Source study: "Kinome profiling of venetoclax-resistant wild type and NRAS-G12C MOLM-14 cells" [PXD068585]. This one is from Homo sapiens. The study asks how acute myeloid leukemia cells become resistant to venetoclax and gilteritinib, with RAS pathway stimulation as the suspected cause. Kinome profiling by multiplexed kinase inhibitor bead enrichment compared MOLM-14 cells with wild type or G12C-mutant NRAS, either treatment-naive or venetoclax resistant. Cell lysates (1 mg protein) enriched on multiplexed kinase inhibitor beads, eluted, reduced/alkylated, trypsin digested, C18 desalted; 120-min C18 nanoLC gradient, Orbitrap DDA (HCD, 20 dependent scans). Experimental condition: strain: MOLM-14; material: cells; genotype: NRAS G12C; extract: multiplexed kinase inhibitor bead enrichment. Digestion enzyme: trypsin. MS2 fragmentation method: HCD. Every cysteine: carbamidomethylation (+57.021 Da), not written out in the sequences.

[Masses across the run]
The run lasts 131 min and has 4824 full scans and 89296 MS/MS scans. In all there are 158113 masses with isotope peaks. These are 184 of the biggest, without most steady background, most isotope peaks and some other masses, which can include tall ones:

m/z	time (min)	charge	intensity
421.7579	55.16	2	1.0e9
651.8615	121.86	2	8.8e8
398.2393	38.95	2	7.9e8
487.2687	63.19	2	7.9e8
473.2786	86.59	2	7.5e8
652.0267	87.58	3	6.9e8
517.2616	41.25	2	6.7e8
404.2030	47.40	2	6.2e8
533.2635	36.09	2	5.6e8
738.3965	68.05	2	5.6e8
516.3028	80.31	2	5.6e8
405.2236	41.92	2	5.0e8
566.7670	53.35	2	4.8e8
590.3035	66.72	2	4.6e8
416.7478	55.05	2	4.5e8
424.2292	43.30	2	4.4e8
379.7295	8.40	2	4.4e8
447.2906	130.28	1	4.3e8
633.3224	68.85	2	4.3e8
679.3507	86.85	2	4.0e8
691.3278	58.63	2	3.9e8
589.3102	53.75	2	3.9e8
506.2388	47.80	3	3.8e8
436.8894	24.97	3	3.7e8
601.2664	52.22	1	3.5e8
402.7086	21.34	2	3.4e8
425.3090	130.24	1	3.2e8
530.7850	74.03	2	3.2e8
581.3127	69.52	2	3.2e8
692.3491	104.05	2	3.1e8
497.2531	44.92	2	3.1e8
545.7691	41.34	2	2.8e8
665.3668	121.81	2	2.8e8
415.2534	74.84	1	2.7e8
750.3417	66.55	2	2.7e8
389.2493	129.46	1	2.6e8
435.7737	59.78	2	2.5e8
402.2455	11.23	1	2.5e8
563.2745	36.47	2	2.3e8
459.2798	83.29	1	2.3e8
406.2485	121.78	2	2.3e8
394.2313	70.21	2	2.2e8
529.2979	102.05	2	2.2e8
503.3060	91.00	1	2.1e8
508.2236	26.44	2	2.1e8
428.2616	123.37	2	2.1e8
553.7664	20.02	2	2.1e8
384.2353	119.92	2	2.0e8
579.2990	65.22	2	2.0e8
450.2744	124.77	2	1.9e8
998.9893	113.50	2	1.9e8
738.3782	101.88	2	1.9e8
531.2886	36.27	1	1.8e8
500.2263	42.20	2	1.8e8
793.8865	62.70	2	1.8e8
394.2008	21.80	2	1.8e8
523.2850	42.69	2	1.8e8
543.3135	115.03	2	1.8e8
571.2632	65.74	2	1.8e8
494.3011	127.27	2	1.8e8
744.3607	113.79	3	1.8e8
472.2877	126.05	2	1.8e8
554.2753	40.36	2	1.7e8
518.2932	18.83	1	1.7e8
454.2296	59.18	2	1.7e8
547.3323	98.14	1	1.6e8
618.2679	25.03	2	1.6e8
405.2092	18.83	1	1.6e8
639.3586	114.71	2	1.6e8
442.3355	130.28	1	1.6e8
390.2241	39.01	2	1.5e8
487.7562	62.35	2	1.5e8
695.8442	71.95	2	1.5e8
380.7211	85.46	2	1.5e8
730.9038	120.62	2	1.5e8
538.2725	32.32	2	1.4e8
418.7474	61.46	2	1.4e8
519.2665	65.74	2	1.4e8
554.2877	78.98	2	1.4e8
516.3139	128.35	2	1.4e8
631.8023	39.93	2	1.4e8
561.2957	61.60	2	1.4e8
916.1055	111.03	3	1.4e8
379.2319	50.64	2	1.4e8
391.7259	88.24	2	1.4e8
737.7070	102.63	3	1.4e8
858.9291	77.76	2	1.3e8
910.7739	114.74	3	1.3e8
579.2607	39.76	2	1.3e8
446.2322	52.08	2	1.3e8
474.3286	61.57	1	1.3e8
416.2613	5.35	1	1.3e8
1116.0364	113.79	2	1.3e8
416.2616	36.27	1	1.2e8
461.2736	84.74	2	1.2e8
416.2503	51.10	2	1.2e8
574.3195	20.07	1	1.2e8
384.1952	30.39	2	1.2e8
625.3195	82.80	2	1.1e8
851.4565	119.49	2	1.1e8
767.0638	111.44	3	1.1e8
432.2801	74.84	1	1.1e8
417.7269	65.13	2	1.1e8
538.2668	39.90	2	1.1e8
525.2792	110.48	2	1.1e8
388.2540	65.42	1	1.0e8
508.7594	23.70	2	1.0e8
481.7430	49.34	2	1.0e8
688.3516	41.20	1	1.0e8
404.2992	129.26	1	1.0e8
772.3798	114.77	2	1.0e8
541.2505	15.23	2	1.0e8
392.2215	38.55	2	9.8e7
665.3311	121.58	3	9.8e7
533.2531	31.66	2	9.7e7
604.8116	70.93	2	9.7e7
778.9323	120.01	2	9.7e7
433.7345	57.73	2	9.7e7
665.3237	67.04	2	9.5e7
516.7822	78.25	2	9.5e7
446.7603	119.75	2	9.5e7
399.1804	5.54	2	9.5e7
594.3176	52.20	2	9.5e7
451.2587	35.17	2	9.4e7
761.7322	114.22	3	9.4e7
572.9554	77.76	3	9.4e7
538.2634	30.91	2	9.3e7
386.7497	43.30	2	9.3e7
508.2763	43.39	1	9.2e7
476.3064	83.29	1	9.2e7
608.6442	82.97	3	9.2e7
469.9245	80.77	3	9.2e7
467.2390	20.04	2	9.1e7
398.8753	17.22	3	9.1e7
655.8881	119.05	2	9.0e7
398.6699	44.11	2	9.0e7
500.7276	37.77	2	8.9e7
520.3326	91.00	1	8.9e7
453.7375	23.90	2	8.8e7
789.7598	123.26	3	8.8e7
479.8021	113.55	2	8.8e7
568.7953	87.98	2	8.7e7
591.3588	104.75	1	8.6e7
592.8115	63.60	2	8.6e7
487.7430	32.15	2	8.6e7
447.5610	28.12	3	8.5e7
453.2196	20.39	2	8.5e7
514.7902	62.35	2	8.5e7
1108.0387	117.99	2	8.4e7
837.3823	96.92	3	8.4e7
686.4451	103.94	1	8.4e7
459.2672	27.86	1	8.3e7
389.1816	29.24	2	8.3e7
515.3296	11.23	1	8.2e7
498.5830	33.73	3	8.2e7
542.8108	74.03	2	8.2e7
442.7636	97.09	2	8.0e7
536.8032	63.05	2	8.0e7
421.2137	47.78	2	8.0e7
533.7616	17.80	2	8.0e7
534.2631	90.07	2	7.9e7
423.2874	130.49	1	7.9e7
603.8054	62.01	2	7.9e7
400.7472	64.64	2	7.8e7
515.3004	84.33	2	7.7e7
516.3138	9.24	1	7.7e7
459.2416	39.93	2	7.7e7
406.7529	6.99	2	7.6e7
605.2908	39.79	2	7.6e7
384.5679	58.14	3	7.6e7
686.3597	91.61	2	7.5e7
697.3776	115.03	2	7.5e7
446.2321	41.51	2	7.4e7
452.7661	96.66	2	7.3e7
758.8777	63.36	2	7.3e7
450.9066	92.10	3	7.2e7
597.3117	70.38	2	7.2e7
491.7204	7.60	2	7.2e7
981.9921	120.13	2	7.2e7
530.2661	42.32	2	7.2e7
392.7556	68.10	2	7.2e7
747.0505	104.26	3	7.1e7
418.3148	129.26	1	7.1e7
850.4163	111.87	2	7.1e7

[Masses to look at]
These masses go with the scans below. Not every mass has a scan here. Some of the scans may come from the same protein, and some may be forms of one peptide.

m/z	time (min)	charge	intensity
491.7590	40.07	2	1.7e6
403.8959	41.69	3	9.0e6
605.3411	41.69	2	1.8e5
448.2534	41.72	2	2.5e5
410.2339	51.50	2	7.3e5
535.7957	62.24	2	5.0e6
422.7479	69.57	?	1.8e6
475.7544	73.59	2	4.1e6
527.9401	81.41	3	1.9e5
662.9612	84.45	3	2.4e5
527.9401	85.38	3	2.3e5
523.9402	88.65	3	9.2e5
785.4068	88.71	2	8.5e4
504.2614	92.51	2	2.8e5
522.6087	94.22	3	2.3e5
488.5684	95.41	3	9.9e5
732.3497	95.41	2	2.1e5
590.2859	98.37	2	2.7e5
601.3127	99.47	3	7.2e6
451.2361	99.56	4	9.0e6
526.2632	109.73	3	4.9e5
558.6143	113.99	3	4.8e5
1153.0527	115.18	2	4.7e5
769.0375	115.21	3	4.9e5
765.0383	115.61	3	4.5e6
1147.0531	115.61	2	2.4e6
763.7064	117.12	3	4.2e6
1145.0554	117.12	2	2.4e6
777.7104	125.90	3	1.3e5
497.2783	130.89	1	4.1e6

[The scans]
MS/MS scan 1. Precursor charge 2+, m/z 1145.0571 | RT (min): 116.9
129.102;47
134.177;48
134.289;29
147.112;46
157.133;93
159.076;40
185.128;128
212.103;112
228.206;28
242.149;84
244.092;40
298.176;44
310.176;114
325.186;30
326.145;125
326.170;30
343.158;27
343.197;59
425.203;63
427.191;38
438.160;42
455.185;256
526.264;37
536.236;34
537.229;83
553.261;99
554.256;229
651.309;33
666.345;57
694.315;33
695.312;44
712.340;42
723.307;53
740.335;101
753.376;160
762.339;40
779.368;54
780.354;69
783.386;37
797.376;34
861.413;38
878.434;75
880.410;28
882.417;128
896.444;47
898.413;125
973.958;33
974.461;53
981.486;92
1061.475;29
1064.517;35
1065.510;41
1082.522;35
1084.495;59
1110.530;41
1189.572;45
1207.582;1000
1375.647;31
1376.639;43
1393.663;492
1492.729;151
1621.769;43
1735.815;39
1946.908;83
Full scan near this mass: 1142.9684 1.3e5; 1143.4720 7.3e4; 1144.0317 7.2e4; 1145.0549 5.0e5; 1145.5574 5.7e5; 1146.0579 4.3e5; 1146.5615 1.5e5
Peak identities:
mz,ion
147.112,y1
310.176,y2
425.203,y3
553.261,y4
666.345,y5
753.376,y6
882.417,y7
981.486,y8
1110.530,y9
1207.582,y10
1393.663,y11
1492.729,y12
1621.769,y13
1735.815,y14
1946.908,y16
973.958,y16²⁺
185.128,b2
242.149,b3
343.197,b4
797.376,b8
896.444,b9
1082.522,b10
129.102,y1-H2O
536.236,y4-NH3
1189.572,y10-H2O
1375.647,y11-H2O
1376.639,y11-NH3
325.186,b4-H2O
651.309,b7-NH3
779.368,b8-H2O
780.354,b8-NH3
878.434,b9-H2O
1064.517,b10-H2O
157.133,a2
159.076,internal-GT
212.103,internal-PN
244.092,internal-NE
326.145,internal-PNN
326.170,internal-PEV
343.158,internal-NEV
427.191,internal-TPNN
455.185,internal-PNNE
554.256,internal-PNNEV
740.335,internal-PNNEVW
974.461,y16²⁺ isotope
First choice: ALGTPNNEVWPEVESLQDYK
Confidence: very high
From: Cyclin-dependent kinase 1 (CDK1, P06493)

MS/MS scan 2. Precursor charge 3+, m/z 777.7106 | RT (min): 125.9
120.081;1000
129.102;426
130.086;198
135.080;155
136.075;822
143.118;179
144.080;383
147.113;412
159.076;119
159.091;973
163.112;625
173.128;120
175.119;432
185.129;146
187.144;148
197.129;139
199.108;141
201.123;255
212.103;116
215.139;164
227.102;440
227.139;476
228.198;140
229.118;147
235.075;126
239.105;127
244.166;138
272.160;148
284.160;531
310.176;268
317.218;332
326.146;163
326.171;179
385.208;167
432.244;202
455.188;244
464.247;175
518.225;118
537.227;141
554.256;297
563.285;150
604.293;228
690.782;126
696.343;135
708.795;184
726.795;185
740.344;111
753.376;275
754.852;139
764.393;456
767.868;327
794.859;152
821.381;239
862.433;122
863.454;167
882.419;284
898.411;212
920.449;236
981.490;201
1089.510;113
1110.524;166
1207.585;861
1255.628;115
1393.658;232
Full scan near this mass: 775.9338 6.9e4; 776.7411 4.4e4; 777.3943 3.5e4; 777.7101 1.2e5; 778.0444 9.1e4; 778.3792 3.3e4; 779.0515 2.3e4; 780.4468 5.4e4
Compared with scan 1, the neutral mass is about 42.01 Da heavier. Recurring here: scan 1's y1, y2, y6, y7, y8, y9, y10 and y11. Moved by the same mass: that scan's b2 to 227.139, b3 to 284.160, b4 to 385.208.
Peak identities:
mz,ion
147.113,y1
310.176,y2
753.376,y6
882.419,y7
981.490,y8
1110.524,y9
1207.585,y10
604.293,y10²⁺
1393.658,y11
227.139,b2
284.160,b3
385.208,b4
129.102,y1-H2O
130.086,y1-NH3
464.247,b5-H2O
821.381,b8-H2O
920.449,b9-H2O
272.160,internal-LGT
326.146,internal-PNN
326.171,internal-PEV
455.188,internal-PNNE
554.256,internal-PNNEV
136.075,immonium Y
159.091,immonium W
First choice: [Acetyl]-ALGTPNNEVWPEVESLQDYK
Confidence: high
From: Cyclin-dependent kinase 1 (CDK1, P06493)

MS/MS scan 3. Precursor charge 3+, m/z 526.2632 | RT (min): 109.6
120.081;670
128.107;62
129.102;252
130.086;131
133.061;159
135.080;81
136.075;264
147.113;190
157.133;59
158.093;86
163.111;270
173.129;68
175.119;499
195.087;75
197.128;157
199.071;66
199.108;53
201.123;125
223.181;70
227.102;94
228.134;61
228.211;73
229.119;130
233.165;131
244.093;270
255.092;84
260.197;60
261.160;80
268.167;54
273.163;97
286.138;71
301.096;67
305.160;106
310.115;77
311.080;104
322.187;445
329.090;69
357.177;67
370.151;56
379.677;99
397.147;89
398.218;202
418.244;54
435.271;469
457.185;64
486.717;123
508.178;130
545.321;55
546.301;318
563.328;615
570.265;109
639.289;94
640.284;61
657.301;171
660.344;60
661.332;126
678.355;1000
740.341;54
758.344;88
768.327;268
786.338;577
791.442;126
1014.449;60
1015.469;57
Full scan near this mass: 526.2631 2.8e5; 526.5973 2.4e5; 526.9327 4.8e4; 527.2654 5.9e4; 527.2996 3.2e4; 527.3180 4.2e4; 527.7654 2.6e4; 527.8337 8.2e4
Peak identities:
mz,ion
175.119,y1
322.187,y2
435.271,y3
563.328,y4
678.355,y5
791.442,y6
261.160,b2
398.218,b3
570.265,b5
657.301,b6
786.338,b7
1014.449,b9
158.093,y1-NH3
305.160,y2-NH3
418.244,y3-NH3
545.321,y4-H2O
546.301,y4-NH3
660.344,y5-H2O
661.332,y5-NH3
639.289,b6-H2O
768.327,b7-H2O
233.165,a2
758.344,a7
195.087,internal-HG
201.123,internal-ID-CO
229.119,internal-ID
244.093,internal-DQ
310.115,internal-HGD
357.177,internal-IDQ
397.147,internal-HGDS
457.185,internal-FHGD
120.081,immonium F
First choice: LFHGDSEIDQLFR
Confidence: very high
From: Cyclin-dependent kinase 1 (CDK1, P06493)

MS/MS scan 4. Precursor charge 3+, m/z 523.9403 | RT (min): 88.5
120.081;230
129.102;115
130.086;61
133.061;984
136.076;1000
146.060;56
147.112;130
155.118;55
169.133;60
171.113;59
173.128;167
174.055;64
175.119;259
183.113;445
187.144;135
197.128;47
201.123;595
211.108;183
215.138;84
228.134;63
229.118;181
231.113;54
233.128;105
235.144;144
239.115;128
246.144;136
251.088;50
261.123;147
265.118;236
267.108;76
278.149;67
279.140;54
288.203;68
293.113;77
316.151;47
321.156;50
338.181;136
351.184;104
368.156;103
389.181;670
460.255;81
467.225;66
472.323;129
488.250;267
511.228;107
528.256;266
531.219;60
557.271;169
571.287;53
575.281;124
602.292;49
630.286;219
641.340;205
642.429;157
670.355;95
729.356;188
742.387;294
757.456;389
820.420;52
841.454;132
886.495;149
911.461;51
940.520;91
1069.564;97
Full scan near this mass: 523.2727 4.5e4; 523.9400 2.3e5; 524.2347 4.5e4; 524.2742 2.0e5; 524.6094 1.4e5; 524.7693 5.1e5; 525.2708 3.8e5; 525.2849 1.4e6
Peak identities:
mz,ion
175.119,y1
338.181,y2
528.256,y3
641.340,y4
742.387,y5
841.454,y6
940.520,y7
1069.564,y8
630.286,b5
729.356,b6
321.156,y2-NH3
511.228,y3-NH3
911.461,b8-H2O
235.144,a2
602.292,a5
368.156,internal-THE
467.225,internal-LW[Trp->Kynurenin]Y
531.219,internal-YTHE
136.076,immonium Y
First choice: VYTHEVVTLW[Trp->Kynurenin]YR
Confidence: high
From: Cyclin-dependent kinase 1 (CDK1, P06493)

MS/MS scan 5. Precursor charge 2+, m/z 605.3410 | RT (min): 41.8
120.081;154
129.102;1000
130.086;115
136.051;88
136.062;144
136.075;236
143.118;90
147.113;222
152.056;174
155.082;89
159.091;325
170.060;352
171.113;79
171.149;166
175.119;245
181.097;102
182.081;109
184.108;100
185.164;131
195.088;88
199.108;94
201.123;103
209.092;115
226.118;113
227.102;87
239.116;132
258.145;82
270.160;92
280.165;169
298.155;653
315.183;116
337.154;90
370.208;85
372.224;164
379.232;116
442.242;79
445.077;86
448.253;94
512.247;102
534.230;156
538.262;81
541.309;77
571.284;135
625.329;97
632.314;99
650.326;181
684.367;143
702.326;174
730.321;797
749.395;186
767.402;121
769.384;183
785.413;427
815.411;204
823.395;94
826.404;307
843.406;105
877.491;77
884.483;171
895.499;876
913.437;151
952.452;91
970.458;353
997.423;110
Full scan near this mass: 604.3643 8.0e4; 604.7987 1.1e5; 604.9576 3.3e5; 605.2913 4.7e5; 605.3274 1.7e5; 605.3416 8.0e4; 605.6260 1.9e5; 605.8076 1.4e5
Peak identities:
mz,ion
147.113,y1
541.309,y5
895.499,y9
448.253,y9²⁺
315.183,b2
129.102,y1-H2O
130.086,y1-NH3
877.491,y9-H2O
298.155,b2-NH3
258.145,internal-GSL
370.208,internal-KPGS
159.091,immonium W
First choice: WKPGSLASHVK
Confidence: high
From: Cyclin-dependent kinase 1 (CDK1, P06493)
Probable co-eluting peptide: EPVVTLEGHTK, charge 2, m/z 605.33; its peaks: b2 227.102, y4 442.242, y5 571.284, y6 684.367, y7 785.413, y8 884.483

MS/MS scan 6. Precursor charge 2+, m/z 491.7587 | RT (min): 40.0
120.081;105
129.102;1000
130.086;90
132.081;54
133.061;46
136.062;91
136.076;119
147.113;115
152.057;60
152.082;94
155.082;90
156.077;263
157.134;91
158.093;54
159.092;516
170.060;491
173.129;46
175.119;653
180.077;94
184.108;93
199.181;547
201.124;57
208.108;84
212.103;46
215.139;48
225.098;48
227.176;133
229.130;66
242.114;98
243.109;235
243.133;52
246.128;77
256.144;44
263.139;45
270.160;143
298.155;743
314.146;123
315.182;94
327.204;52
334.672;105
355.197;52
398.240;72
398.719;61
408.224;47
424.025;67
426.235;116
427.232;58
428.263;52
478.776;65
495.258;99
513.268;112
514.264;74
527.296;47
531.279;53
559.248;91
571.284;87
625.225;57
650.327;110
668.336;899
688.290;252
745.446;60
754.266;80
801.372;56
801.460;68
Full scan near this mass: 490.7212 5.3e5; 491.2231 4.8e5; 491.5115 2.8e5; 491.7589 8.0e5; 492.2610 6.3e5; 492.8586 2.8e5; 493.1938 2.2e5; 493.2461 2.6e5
Against scan 5, the neutral mass is about 227.16 Da lighter. Recurring here: that scan's b2. Shifted by that mass, divided by the ion's charge: scan 5's y5 to 314.146 (y3 here), y9 to 668.336 (y7 here), y9²⁺ to 334.672 (y7²⁺ here).
Peak identities:
mz,ion
156.077,y1
243.109,y2
314.146,y3
427.232,y4
514.264,y5
571.284,y6
668.336,y7
334.672,y7²⁺
398.719,y8²⁺
315.182,b2
225.098,y2-H2O
650.327,y7-H2O
298.155,b2-NH3
242.114,internal-PGS
355.197,internal-PGSL
426.235,internal-PGSLA
513.268,internal-PGSLAS
159.092,immonium W
First choice: WKPGSLASH
Confidence: very high
From: Cyclin-dependent kinase 1 (CDK1, P06493)

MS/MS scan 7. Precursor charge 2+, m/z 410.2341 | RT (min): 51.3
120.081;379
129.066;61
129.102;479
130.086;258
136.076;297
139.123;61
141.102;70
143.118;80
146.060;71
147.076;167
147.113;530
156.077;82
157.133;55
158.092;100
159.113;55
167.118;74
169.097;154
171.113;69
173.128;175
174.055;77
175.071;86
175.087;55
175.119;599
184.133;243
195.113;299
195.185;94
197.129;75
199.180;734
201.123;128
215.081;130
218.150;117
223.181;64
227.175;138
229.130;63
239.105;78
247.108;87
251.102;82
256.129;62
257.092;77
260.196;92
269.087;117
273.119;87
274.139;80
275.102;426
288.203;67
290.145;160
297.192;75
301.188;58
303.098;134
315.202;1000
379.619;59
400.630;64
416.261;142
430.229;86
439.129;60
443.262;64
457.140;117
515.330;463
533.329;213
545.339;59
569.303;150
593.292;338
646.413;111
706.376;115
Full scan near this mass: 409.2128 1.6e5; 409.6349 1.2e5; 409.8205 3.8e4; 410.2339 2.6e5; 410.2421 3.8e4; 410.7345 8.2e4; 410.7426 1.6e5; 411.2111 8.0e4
Peak identities:
mz,ion
147.113,y1
218.150,y2
315.202,y3
430.229,y4
593.292,y5
706.376,y6
227.175,b2
129.102,y1-H2O
130.086,y1-NH3
201.123,y2-NH3
297.192,y3-H2O
199.180,a2
136.076,immonium Y
First choice: LIYDPAK
Confidence: very high
From: Cyclin-dependent kinase 1 (CDK1, P06493)

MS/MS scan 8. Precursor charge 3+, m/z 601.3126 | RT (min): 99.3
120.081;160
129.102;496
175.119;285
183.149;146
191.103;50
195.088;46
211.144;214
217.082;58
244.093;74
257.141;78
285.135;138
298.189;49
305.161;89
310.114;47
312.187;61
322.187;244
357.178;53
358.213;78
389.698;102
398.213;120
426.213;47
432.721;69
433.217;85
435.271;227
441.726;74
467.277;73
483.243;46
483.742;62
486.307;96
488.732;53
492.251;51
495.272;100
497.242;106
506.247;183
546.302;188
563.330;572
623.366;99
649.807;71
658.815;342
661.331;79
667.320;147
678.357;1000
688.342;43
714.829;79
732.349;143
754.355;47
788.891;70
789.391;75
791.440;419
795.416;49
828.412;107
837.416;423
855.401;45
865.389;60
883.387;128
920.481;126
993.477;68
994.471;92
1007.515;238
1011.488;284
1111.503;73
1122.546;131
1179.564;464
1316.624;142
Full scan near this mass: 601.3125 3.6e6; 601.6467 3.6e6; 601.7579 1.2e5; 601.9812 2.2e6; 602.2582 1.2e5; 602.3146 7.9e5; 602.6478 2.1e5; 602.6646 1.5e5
Against scan 3, this peptide measures about 225.15 Da heavier. Shared peaks include that scan's y1, y2, y3, y4, y5 and y6. Shifted by that mass: that scan's b2 to 486.307 (b4 here), b3 to 623.366 (b5 here), b5 to 795.416 (b7 here), b7 to 1011.488 (b9 here).
Peak identities:
mz,ion
175.119,y1
322.187,y2
435.271,y3
563.330,y4
678.357,y5
791.440,y6
920.481,y7
1007.515,y8
1122.546,y9
1179.564,y10
1316.624,y11
658.815,y11²⁺
732.349,y12²⁺
788.891,y13²⁺
837.416,y14²⁺
486.307,b4
623.366,b5
312.187,b5²⁺
795.416,b7
398.213,b7²⁺
441.726,b8²⁺
1011.488,b9
506.247,b9²⁺
305.161,y2-NH3
546.302,y4-NH3
661.331,y5-NH3
649.807,y11-H2O²⁺
828.412,y14-H2O²⁺
389.698,b7-NH3²⁺
432.721,b8-H2O²⁺
433.217,b8-NH3²⁺
993.477,b9-H2O
994.471,b9-NH3
497.242,b9-H2O²⁺
183.149,internal-PL-CO
195.088,internal-HG
211.144,internal-PL
217.082,internal-SE
244.093,internal-DQ
257.141,internal-FH-CO
285.135,internal-FH
310.114,internal-HGD
357.178,internal-IDQ
358.213,internal-PLF
495.272,internal-PLFH
667.320,internal-PLFHGD
120.081,immonium F
789.391,y13²⁺ isotope
First choice: KPLFHGDSEIDQLFR
Confidence: very high
From: Cyclin-dependent kinase 1 (CDK1, P06493)

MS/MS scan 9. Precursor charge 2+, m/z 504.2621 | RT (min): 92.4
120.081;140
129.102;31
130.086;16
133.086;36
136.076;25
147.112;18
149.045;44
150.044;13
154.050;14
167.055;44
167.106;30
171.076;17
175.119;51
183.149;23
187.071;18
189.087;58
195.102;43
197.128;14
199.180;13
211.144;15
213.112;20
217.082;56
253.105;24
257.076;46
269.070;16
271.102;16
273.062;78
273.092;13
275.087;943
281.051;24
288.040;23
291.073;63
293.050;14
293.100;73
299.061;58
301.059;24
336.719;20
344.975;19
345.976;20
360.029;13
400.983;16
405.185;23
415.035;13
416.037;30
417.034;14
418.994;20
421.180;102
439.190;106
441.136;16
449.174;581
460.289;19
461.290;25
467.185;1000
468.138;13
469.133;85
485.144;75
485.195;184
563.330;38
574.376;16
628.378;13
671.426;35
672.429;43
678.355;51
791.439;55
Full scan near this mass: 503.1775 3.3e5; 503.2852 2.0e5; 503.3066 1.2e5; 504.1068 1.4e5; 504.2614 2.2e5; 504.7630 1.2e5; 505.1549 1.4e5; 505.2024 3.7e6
Relative to scan 3, this peptide measures about 569.26 Da lighter. Shared peaks include that scan's y1, y4, y5 and y6. Shifted by that mass: that scan's b7 to 217.082 (b2 here).
Peak identities:
mz,ion
175.119,y1
563.330,y4
678.355,y5
791.439,y6
217.082,b2
189.087,a2
120.081,immonium F
First choice: SEIDQLFR
Confidence: low
From: Cyclin-dependent kinase 1 (CDK1, P06493) (or a close relative), if the peptide is right

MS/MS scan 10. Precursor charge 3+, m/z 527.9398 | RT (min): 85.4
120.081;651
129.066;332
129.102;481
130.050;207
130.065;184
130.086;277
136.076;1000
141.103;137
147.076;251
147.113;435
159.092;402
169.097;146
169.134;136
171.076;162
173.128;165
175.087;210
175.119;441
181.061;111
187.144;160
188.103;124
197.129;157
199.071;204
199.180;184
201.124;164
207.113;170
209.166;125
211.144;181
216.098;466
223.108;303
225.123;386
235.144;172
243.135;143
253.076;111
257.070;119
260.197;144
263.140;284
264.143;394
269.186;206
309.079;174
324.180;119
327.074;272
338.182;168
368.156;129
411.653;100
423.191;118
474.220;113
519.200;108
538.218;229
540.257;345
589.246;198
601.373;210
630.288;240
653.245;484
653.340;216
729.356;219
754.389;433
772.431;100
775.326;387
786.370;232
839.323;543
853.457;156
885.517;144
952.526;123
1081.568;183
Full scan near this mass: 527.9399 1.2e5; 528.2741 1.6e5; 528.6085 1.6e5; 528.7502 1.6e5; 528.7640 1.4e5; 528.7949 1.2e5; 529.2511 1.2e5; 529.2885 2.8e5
Compared with scan 4, this peptide measures about 12.00 Da heavier. Shared peaks include scan 4's b5, b6, y1 and y2. Moved by the same mass: scan 4's y3 to 540.257, y4 to 653.340, y5 to 754.389, y6 to 853.457, y7 to 952.526.
Peak identities:
mz,ion
175.119,y1
338.182,y2
540.257,y3
653.340,y4
754.389,y5
853.457,y6
952.526,y7
1081.568,y8
263.140,b2
630.288,b5
729.356,b6
235.144,a2
368.156,internal-THE
136.076,immonium Y
159.092,immonium W
First choice: VYTHEVVTLW[Oxidation]YR
Confidence: high
From: Cyclin-dependent kinase 1 (CDK1, P06493)

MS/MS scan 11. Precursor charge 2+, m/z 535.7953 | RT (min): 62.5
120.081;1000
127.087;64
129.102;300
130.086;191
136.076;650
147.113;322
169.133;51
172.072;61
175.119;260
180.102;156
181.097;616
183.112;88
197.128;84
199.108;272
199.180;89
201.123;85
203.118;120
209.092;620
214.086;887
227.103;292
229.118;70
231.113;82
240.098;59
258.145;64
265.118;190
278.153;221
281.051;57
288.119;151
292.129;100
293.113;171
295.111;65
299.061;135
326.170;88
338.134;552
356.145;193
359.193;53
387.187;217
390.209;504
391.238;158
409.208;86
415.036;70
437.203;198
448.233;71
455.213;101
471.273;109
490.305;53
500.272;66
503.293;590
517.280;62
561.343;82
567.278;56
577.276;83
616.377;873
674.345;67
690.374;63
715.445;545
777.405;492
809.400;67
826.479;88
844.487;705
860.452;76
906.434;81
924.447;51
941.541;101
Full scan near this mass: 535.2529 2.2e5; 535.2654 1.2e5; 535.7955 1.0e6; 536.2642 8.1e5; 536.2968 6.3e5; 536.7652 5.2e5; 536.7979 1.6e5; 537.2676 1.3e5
Peak identities:
mz,ion
175.119,y1
390.209,y4
503.293,y5
616.377,y6
715.445,y7
844.487,y8
941.541,y9
471.273,y9²⁺
227.103,b2
356.145,b3
455.213,b4
826.479,y8-H2O
209.092,b2-H2O
338.134,b3-H2O
437.203,b4-H2O
199.108,a2
201.123,internal-EV-CO
229.118,internal-EV
258.145,internal-LGS
326.170,internal-PEV
First choice: [Acetyl]-SPEVLLGSAR
Confidence: moderate
From: Cyclin-dependent kinase 1 (CDK1, P06493), if the peptide is right

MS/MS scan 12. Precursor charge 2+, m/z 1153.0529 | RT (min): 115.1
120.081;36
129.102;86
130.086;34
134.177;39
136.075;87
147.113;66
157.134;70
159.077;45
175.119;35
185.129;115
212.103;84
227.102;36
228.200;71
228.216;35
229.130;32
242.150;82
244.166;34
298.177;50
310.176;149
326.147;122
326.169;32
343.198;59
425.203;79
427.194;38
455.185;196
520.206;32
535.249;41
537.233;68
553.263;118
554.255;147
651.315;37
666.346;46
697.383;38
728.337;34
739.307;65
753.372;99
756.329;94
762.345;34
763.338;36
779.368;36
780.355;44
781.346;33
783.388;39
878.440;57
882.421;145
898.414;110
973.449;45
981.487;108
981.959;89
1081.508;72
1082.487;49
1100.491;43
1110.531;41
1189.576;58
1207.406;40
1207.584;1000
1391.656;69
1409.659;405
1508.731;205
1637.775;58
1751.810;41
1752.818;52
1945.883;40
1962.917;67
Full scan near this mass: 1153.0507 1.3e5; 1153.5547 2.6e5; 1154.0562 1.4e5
Compared with scan 1, this peptide measures about 15.99 Da heavier. The peaks in common include scan 1's y3, y4, y5, y6, y7, y8, y9 and y10. Shifted by that mass: scan 1's y11 to 1409.659, y12 to 1508.731, y13 to 1637.775, y14 to 1751.810, y16 to 1962.917.
Peak identities:
mz,ion
147.113,y1
310.176,y2
425.203,y3
553.263,y4
666.346,y5
753.372,y6
882.421,y7
981.487,y8
1110.531,y9
1207.584,y10
1409.659,y11
1508.731,y12
1637.775,y13
1751.810,y14
1962.917,y16
981.959,y16²⁺
185.129,b2
242.150,b3
343.198,b4
129.102,y1-H2O
130.086,y1-NH3
535.249,y4-H2O
1189.576,y10-H2O
1391.656,y11-H2O
1945.883,y16-NH3
973.449,y16-NH3²⁺
651.315,b7-NH3
779.368,b8-H2O
780.355,b8-NH3
878.440,b9-H2O
157.134,a2
159.077,internal-GT
212.103,internal-PN
227.102,internal-PE
326.147,internal-PNN
326.169,internal-PEV
427.194,internal-TPNN
554.255,internal-PNNEV
756.329,internal-PNNEVW[Oxidation]
136.075,immonium Y
1752.818,y14 isotope
First choice: ALGTPNNEVW[Oxidation]PEVESLQDYK
Confidence: high
From: Cyclin-dependent kinase 1 (CDK1, P06493)

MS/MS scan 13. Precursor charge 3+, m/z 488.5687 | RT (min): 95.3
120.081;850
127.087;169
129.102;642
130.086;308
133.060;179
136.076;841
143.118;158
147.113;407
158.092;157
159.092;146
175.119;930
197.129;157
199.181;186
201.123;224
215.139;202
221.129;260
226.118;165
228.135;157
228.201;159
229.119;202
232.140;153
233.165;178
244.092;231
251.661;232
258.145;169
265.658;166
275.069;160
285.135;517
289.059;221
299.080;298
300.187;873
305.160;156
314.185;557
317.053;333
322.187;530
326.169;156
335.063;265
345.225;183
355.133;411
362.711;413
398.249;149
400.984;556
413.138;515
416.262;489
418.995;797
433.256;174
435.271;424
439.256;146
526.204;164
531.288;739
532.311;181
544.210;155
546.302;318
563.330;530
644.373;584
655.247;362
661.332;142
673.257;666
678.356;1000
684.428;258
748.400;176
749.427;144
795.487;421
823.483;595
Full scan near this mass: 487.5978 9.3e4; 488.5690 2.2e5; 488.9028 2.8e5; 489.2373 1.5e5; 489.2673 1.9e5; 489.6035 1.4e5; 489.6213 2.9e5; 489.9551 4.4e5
Relative to scan 3, this peptide measures about 113.08 Da lighter. The peaks in common include that scan's y1, y2, y3, y4 and y5. Moved by the same mass: that scan's b3 to 285.135 (b2 here), b6 to 544.210 (b5 here), b7 to 673.257 (b6 here).
Peak identities:
mz,ion
175.119,y1
322.187,y2
435.271,y3
563.330,y4
678.356,y5
285.135,b2
544.210,b5
673.257,b6
158.092,y1-NH3
305.160,y2-NH3
546.302,y4-NH3
661.332,y5-NH3
526.204,b5-H2O
655.247,b6-H2O
120.081,immonium F
First choice: FHGDSEIDQLFR
Confidence: very high
From: Cyclin-dependent kinase 1 (CDK1, P06493)

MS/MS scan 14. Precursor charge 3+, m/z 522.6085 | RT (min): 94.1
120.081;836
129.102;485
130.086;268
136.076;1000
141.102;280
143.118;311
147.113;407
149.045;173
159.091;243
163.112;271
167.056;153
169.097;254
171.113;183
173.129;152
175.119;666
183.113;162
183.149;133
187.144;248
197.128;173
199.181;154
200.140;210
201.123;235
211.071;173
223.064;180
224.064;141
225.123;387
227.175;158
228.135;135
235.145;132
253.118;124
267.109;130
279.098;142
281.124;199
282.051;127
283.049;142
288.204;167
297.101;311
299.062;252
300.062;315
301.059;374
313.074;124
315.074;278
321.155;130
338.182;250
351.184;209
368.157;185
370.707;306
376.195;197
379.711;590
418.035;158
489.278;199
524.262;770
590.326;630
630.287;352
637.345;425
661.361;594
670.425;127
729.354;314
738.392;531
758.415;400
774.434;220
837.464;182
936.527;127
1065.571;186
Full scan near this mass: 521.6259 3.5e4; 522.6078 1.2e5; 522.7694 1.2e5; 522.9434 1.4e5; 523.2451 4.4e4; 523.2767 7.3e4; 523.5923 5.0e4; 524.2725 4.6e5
Against scan 4, the neutral mass is about 4.00 Da lighter. The peaks in common include scan 4's b5, b6, y1 and y2. Shifted by that mass: scan 4's y3 to 524.262, y4 to 637.345, y5 to 738.392, y6 to 837.464, y7 to 936.527.
Peak identities:
mz,ion
175.119,y1
338.182,y2
524.262,y3
637.345,y4
738.392,y5
837.464,y6
936.527,y7
1065.571,y8
630.287,b5
729.354,b6
321.155,y2-NH3
235.145,a2
368.157,internal-THE
136.076,immonium Y
159.091,immonium W
First choice: VYTHEVVTLWYR
Confidence: very high
From: Cyclin-dependent kinase 1 (CDK1, P06493)

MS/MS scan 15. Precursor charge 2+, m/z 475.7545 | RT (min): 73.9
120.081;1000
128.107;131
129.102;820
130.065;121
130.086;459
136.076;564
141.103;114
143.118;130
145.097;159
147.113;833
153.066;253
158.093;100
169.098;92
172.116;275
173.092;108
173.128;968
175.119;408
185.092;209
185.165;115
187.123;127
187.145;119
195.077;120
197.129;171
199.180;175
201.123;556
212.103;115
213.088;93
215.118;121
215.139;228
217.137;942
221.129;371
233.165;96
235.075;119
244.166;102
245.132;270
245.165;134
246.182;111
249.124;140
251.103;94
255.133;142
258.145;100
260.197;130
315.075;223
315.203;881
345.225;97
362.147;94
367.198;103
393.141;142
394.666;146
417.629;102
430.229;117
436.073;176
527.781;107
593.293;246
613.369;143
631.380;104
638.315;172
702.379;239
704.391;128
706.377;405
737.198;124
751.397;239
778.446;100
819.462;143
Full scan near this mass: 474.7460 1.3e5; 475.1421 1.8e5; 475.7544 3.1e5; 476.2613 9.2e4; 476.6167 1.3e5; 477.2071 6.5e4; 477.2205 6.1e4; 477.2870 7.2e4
Relative to scan 7, the neutral mass is about 131.04 Da heavier. Shared peaks include that scan's y1, y3, y4, y5 and y6.
Peak identities:
mz,ion
147.113,y1
315.203,y3
430.229,y4
593.293,y5
706.377,y6
819.462,y7
245.132,b2
129.102,y1-H2O
130.086,y1-NH3
201.123,y2-NH3
217.137,a2
136.076,immonium Y
First choice: MLIYDPAK
Confidence: very high
From: Cyclin-dependent kinase 1 (CDK1, P06493)

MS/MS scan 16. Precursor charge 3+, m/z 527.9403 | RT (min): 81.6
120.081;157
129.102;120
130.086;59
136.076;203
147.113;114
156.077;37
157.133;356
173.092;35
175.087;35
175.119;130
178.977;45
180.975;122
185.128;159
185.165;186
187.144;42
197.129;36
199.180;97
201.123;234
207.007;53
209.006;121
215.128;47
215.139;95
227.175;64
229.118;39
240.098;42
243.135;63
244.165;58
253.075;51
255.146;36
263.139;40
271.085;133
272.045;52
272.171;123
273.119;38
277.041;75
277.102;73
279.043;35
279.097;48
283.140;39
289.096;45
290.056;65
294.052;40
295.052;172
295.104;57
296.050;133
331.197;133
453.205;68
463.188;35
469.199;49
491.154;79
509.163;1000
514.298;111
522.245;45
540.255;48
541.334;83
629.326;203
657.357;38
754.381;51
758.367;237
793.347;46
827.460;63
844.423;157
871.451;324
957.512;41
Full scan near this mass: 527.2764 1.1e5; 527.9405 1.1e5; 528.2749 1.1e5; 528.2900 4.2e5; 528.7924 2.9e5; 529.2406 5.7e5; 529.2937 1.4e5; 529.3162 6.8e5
Peak identities: no assignments
First choice: unidentified

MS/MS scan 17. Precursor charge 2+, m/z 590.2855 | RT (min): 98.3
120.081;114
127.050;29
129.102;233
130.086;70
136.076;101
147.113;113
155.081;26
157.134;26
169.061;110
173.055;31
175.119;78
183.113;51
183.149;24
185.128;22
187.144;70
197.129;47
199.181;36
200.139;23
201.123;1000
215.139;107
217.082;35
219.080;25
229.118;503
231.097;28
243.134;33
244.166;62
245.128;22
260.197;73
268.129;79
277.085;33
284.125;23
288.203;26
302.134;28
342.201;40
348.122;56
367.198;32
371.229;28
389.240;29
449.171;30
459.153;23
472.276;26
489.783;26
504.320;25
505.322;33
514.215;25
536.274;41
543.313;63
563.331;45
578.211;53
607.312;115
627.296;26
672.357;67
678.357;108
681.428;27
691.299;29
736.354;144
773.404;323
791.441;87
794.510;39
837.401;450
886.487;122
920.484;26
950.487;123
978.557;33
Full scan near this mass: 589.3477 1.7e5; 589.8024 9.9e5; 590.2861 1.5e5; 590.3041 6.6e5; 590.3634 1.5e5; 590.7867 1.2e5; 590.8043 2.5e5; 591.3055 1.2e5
Against scan 13, the neutral mass is about 284.13 Da lighter. The peaks in common include that scan's y1, y4 and y5.
Peak identities:
mz,ion
175.119,y1
563.331,y4
678.357,y5
791.441,y6
920.484,y7
173.055,b2
120.081,immonium F
First choice: GDSEIDQLFR
Confidence: high
From: Cyclin-dependent kinase 1 (CDK1, P06493) (or a close relative)

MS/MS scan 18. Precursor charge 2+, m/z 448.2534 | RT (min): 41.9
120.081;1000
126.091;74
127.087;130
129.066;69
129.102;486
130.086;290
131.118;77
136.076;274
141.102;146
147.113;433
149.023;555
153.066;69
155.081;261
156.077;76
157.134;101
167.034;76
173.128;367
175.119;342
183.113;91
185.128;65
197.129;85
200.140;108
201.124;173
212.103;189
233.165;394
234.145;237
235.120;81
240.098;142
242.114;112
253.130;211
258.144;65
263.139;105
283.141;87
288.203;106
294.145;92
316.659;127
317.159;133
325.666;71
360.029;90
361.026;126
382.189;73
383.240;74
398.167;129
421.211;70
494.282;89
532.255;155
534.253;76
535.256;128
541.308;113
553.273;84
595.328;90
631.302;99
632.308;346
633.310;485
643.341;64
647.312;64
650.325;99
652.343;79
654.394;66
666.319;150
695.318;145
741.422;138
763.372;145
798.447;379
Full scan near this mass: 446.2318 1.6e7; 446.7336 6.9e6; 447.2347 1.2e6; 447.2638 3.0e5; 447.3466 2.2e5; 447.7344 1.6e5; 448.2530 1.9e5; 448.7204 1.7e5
Peak identities:
mz,ion
147.113,y1
383.240,y3
541.308,y5
654.394,y6
741.422,y7
798.447,y8
155.081,b2
242.114,b3
650.325,b7
325.666,b7²⁺
129.102,y1-H2O
130.086,y1-NH3
316.659,b7-H2O²⁺
127.087,a2
258.144,internal-GSL
First choice: PGSLASHVK
Confidence: very high
From: Cyclin-dependent kinase 1 (CDK1, P06493)

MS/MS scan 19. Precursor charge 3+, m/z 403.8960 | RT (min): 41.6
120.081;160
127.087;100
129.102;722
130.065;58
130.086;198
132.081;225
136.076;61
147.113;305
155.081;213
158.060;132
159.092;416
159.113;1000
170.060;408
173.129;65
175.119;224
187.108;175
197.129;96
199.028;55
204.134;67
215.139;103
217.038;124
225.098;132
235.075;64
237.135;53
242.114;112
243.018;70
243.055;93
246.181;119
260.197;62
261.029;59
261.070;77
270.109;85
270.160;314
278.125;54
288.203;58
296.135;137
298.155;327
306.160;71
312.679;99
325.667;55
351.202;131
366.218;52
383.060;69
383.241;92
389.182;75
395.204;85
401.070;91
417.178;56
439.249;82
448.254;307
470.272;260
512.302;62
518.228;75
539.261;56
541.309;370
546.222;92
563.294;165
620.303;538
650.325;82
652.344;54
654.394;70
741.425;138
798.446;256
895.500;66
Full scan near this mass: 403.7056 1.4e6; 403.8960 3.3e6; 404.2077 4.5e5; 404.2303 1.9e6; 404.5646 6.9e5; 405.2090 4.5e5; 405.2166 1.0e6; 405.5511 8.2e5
Same neutral mass as scan 5, at another charge and at about the same time. Recurring here: that scan's y1, y5, y9 and y9²⁺.
Peak identities:
mz,ion
147.113,y1
246.181,y2
383.241,y3
470.272,y4
541.309,y5
654.394,y6
741.425,y7
798.446,y8
895.500,y9
448.254,y9²⁺
512.302,y10²⁺
129.102,y1-H2O
130.086,y1-NH3
366.218,y3-NH3
439.249,y9-H2O²⁺
298.155,b2-NH3
395.204,b3-NH3
539.261,b5-NH3
652.344,b6-NH3
242.114,internal-PGS
278.125,internal-ASH-H2O
296.135,internal-ASH
159.092,immonium W
First choice: WKPGSLASHVK
Confidence: very high
From: Cyclin-dependent kinase 1 (CDK1, P06493)

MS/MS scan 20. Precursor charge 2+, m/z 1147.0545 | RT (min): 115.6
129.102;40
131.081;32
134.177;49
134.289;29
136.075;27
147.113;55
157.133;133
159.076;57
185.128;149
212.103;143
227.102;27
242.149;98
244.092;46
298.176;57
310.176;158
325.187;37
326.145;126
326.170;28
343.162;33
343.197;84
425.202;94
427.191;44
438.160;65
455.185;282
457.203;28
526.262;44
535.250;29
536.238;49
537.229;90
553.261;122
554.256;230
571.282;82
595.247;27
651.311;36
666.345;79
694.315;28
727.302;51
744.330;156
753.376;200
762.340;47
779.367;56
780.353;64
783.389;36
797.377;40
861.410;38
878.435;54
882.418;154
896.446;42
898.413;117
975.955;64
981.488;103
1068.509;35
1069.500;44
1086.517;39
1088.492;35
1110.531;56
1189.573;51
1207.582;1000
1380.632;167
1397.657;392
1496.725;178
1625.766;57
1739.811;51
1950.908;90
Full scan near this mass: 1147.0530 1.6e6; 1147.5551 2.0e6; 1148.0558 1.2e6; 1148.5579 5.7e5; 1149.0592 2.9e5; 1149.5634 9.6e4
Relative to scan 1, the neutral mass is about 3.99 Da heavier. The peaks in common include that scan's y3, y4, y5, y6, y7, y8, y9 and y10. Moved by the same mass: scan 1's b10 to 1086.517, y11 to 1397.657, y12 to 1496.725, y13 to 1625.766, y14 to 1739.811.
Peak identities:
mz,ion
147.113,y1
310.176,y2
425.202,y3
553.261,y4
666.345,y5
753.376,y6
882.418,y7
981.488,y8
1110.531,y9
1207.582,y10
1397.657,y11
1496.725,y12
1625.766,y13
1739.811,y14
1950.908,y16
975.955,y16²⁺
185.128,b2
242.149,b3
343.197,b4
797.377,b8
896.446,b9
1086.517,b10
129.102,y1-H2O
535.250,y4-H2O
536.238,y4-NH3
1189.573,y10-H2O
1380.632,y11-NH3
861.410,y14-H2O²⁺
325.187,b4-H2O
651.311,b7-NH3
779.367,b8-H2O
780.353,b8-NH3
878.435,b9-H2O
1068.509,b10-H2O
1069.500,b10-NH3
157.133,a2
131.081,internal-GT-CO
159.076,internal-GT
212.103,internal-PN
227.102,internal-PE
244.092,internal-NE
326.145,internal-PNN
326.170,internal-PEV
343.162,internal-NEV
427.191,internal-TPNN
455.185,internal-PNNE
457.203,internal-NNEV
554.256,internal-PNNEV
744.330,internal-PNNEVW[Trp->Kynurenin]
136.075,immonium Y
First choice: ALGTPNNEVW[Trp->Kynurenin]PEVESLQDYK
Confidence: high
From: Cyclin-dependent kinase 1 (CDK1, P06493)

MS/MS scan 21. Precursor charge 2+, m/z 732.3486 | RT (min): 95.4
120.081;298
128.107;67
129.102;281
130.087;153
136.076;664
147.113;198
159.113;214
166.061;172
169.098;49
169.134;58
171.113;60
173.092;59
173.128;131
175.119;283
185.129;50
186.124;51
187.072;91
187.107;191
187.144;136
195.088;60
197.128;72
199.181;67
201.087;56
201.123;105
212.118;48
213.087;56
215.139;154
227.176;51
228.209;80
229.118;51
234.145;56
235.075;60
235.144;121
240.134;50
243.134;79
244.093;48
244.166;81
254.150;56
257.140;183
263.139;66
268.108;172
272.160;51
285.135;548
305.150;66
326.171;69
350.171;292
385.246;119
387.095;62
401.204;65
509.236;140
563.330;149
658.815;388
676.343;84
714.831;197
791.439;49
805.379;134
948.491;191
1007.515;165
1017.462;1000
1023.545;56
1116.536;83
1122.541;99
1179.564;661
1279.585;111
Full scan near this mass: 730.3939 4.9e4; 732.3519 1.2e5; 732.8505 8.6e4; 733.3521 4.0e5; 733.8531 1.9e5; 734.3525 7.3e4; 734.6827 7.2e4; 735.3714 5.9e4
Same neutral mass as scan 13, in a different charge state and at about the same time. Recurring here: scan 13's b2, y1 and y4.
Peak identities:
mz,ion
175.119,y1
563.330,y4
791.439,y6
1007.515,y8
1122.541,y9
1179.564,y10
658.815,y11²⁺
285.135,b2
257.140,a2
120.081,immonium F
First choice: FHGDSEIDQLFR
Confidence: very high
From: Cyclin-dependent kinase 1 (CDK1, P06493)

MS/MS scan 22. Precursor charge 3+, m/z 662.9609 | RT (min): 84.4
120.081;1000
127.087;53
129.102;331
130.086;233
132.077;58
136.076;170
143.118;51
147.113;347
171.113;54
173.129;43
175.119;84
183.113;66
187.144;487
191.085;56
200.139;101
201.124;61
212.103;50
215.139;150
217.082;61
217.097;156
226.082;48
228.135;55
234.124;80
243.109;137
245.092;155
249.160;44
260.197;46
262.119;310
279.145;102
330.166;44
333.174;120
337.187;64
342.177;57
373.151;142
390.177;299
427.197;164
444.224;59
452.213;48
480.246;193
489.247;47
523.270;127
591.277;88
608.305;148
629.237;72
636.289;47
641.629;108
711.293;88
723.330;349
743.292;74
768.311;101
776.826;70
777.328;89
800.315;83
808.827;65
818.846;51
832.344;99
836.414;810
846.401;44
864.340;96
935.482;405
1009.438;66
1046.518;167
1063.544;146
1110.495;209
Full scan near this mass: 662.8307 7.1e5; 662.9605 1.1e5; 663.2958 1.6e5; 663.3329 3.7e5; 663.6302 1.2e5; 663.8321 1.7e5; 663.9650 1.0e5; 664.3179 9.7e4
Peak identities:
mz,ion
147.113,y1
260.197,y2
629.237,b10²⁺
743.292,b12²⁺
800.315,b13²⁺
864.340,b14²⁺
129.102,y1-H2O
130.086,y1-NH3
191.085,a2
641.629,prec-CH4SO³⁺
120.081,immonium F
136.076,immonium Y
First choice: M[Oxidation]ALNHPYFNDLDNQIK and a calcium ion in place of two protons (+37.947 Da), position not fixed by the fragments
Confidence: very low
From: Cyclin-dependent kinase 1 (CDK1, P06493), if the peptide is right

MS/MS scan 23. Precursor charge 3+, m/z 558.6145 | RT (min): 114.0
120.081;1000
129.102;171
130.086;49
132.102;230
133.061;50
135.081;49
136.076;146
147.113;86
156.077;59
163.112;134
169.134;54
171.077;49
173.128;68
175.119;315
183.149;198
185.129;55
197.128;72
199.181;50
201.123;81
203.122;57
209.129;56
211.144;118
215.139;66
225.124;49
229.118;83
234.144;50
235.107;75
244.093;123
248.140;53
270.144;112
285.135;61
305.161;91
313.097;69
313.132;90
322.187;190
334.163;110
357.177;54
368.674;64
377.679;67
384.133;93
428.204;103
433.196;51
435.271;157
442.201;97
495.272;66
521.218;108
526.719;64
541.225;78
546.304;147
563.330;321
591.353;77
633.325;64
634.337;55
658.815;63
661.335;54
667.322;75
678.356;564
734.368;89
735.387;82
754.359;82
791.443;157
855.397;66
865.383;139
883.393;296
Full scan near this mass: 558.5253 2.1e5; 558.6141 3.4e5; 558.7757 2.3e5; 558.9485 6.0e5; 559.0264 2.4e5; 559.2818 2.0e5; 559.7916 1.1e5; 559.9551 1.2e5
Relative to scan 3, this peptide measures about 97.05 Da heavier. Shared peaks include that scan's y1, y2, y3, y4, y5 and y6. Shifted by that mass: that scan's b3 to 495.272 (b4 here), b5 to 667.322 (b6 here), b6 to 754.359 (b7 here), b7 to 883.393 (b8 here).
Peak identities:
mz,ion
175.119,y1
322.187,y2
435.271,y3
563.330,y4
678.356,y5
791.443,y6
658.815,y11²⁺
211.144,b2
495.272,b4
248.140,b4²⁺
667.322,b6
334.163,b6²⁺
754.359,b7
377.679,b7²⁺
883.393,b8
442.201,b8²⁺
305.161,y2-NH3
546.304,y4-NH3
661.335,y5-NH3
368.674,b7-H2O²⁺
865.383,b8-H2O
433.196,b8-H2O²⁺
183.149,a2
855.397,a8
201.123,internal-ID-CO
229.118,internal-ID
244.093,internal-DQ
285.135,internal-FH
357.177,internal-IDQ
120.081,immonium F
First choice: PLFHGDSEIDQLFR
Confidence: very high
From: Cyclin-dependent kinase 1 (CDK1, P06493)

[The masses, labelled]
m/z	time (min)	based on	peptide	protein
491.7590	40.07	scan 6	WKPGSLASH	CDK1
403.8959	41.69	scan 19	WKPGSLASHVK	CDK1
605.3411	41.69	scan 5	WKPGSLASHVK	CDK1
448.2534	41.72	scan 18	PGSLASHVK	CDK1
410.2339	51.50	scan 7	LIYDPAK	CDK1
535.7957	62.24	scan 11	[Acetyl]-SPEVLLGSAR (uncertain)	CDK1, if the peptide is right
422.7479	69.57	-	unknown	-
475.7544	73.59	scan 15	MLIYDPAK	CDK1
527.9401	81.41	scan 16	unknown	-
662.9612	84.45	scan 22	M[Oxidation]ALNHPYFNDLDNQIK with a calcium ion in place of two protons (+37.947 Da); the site is not settled (only a guess)	CDK1, if the peptide is right
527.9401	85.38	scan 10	VYTHEVVTLW[Oxidation]YR	CDK1
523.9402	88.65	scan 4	VYTHEVVTLW[Trp->Kynurenin]YR	CDK1
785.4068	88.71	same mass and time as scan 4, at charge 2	VYTHEVVTLW[Trp->Kynurenin]YR	CDK1
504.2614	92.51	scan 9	SEIDQLFR (uncertain)	CDK1 (or a close relative), if the peptide is right
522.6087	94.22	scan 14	VYTHEVVTLWYR	CDK1
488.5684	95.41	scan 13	FHGDSEIDQLFR	CDK1
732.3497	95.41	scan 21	FHGDSEIDQLFR	CDK1
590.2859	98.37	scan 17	GDSEIDQLFR	CDK1 (or a close relative)
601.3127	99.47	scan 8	KPLFHGDSEIDQLFR	CDK1
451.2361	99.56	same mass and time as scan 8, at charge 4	KPLFHGDSEIDQLFR	CDK1
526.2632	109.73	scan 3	LFHGDSEIDQLFR	CDK1
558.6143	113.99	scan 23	PLFHGDSEIDQLFR	CDK1
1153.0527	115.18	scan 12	ALGTPNNEVW[Oxidation]PEVESLQDYK	CDK1
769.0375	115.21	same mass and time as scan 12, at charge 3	ALGTPNNEVW[Oxidation]PEVESLQDYK	CDK1
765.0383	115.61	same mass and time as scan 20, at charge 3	ALGTPNNEVW[Trp->Kynurenin]PEVESLQDYK	CDK1
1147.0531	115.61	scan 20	ALGTPNNEVW[Trp->Kynurenin]PEVESLQDYK	CDK1
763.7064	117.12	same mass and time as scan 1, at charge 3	ALGTPNNEVWPEVESLQDYK	CDK1
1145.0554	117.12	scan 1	ALGTPNNEVWPEVESLQDYK	CDK1
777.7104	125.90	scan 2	[Acetyl]-ALGTPNNEVWPEVESLQDYK	CDK1
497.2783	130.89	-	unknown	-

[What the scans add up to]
- Scans 1, 2, 3, 4, 5, 6, 7, 8, 10, 12, 13, 14, 15, 17, 18, 19, 20, 21 and 23: 12 peptides of Cyclin-dependent kinase 1 (CDK1, P06493). These scans cover residues 159-170, 201-215, 219-238, 244-254 and 267-274 of its 297 residues. 1 of the peptides could also come from a close relative. Scans 9, 11 and 22 may belong here too.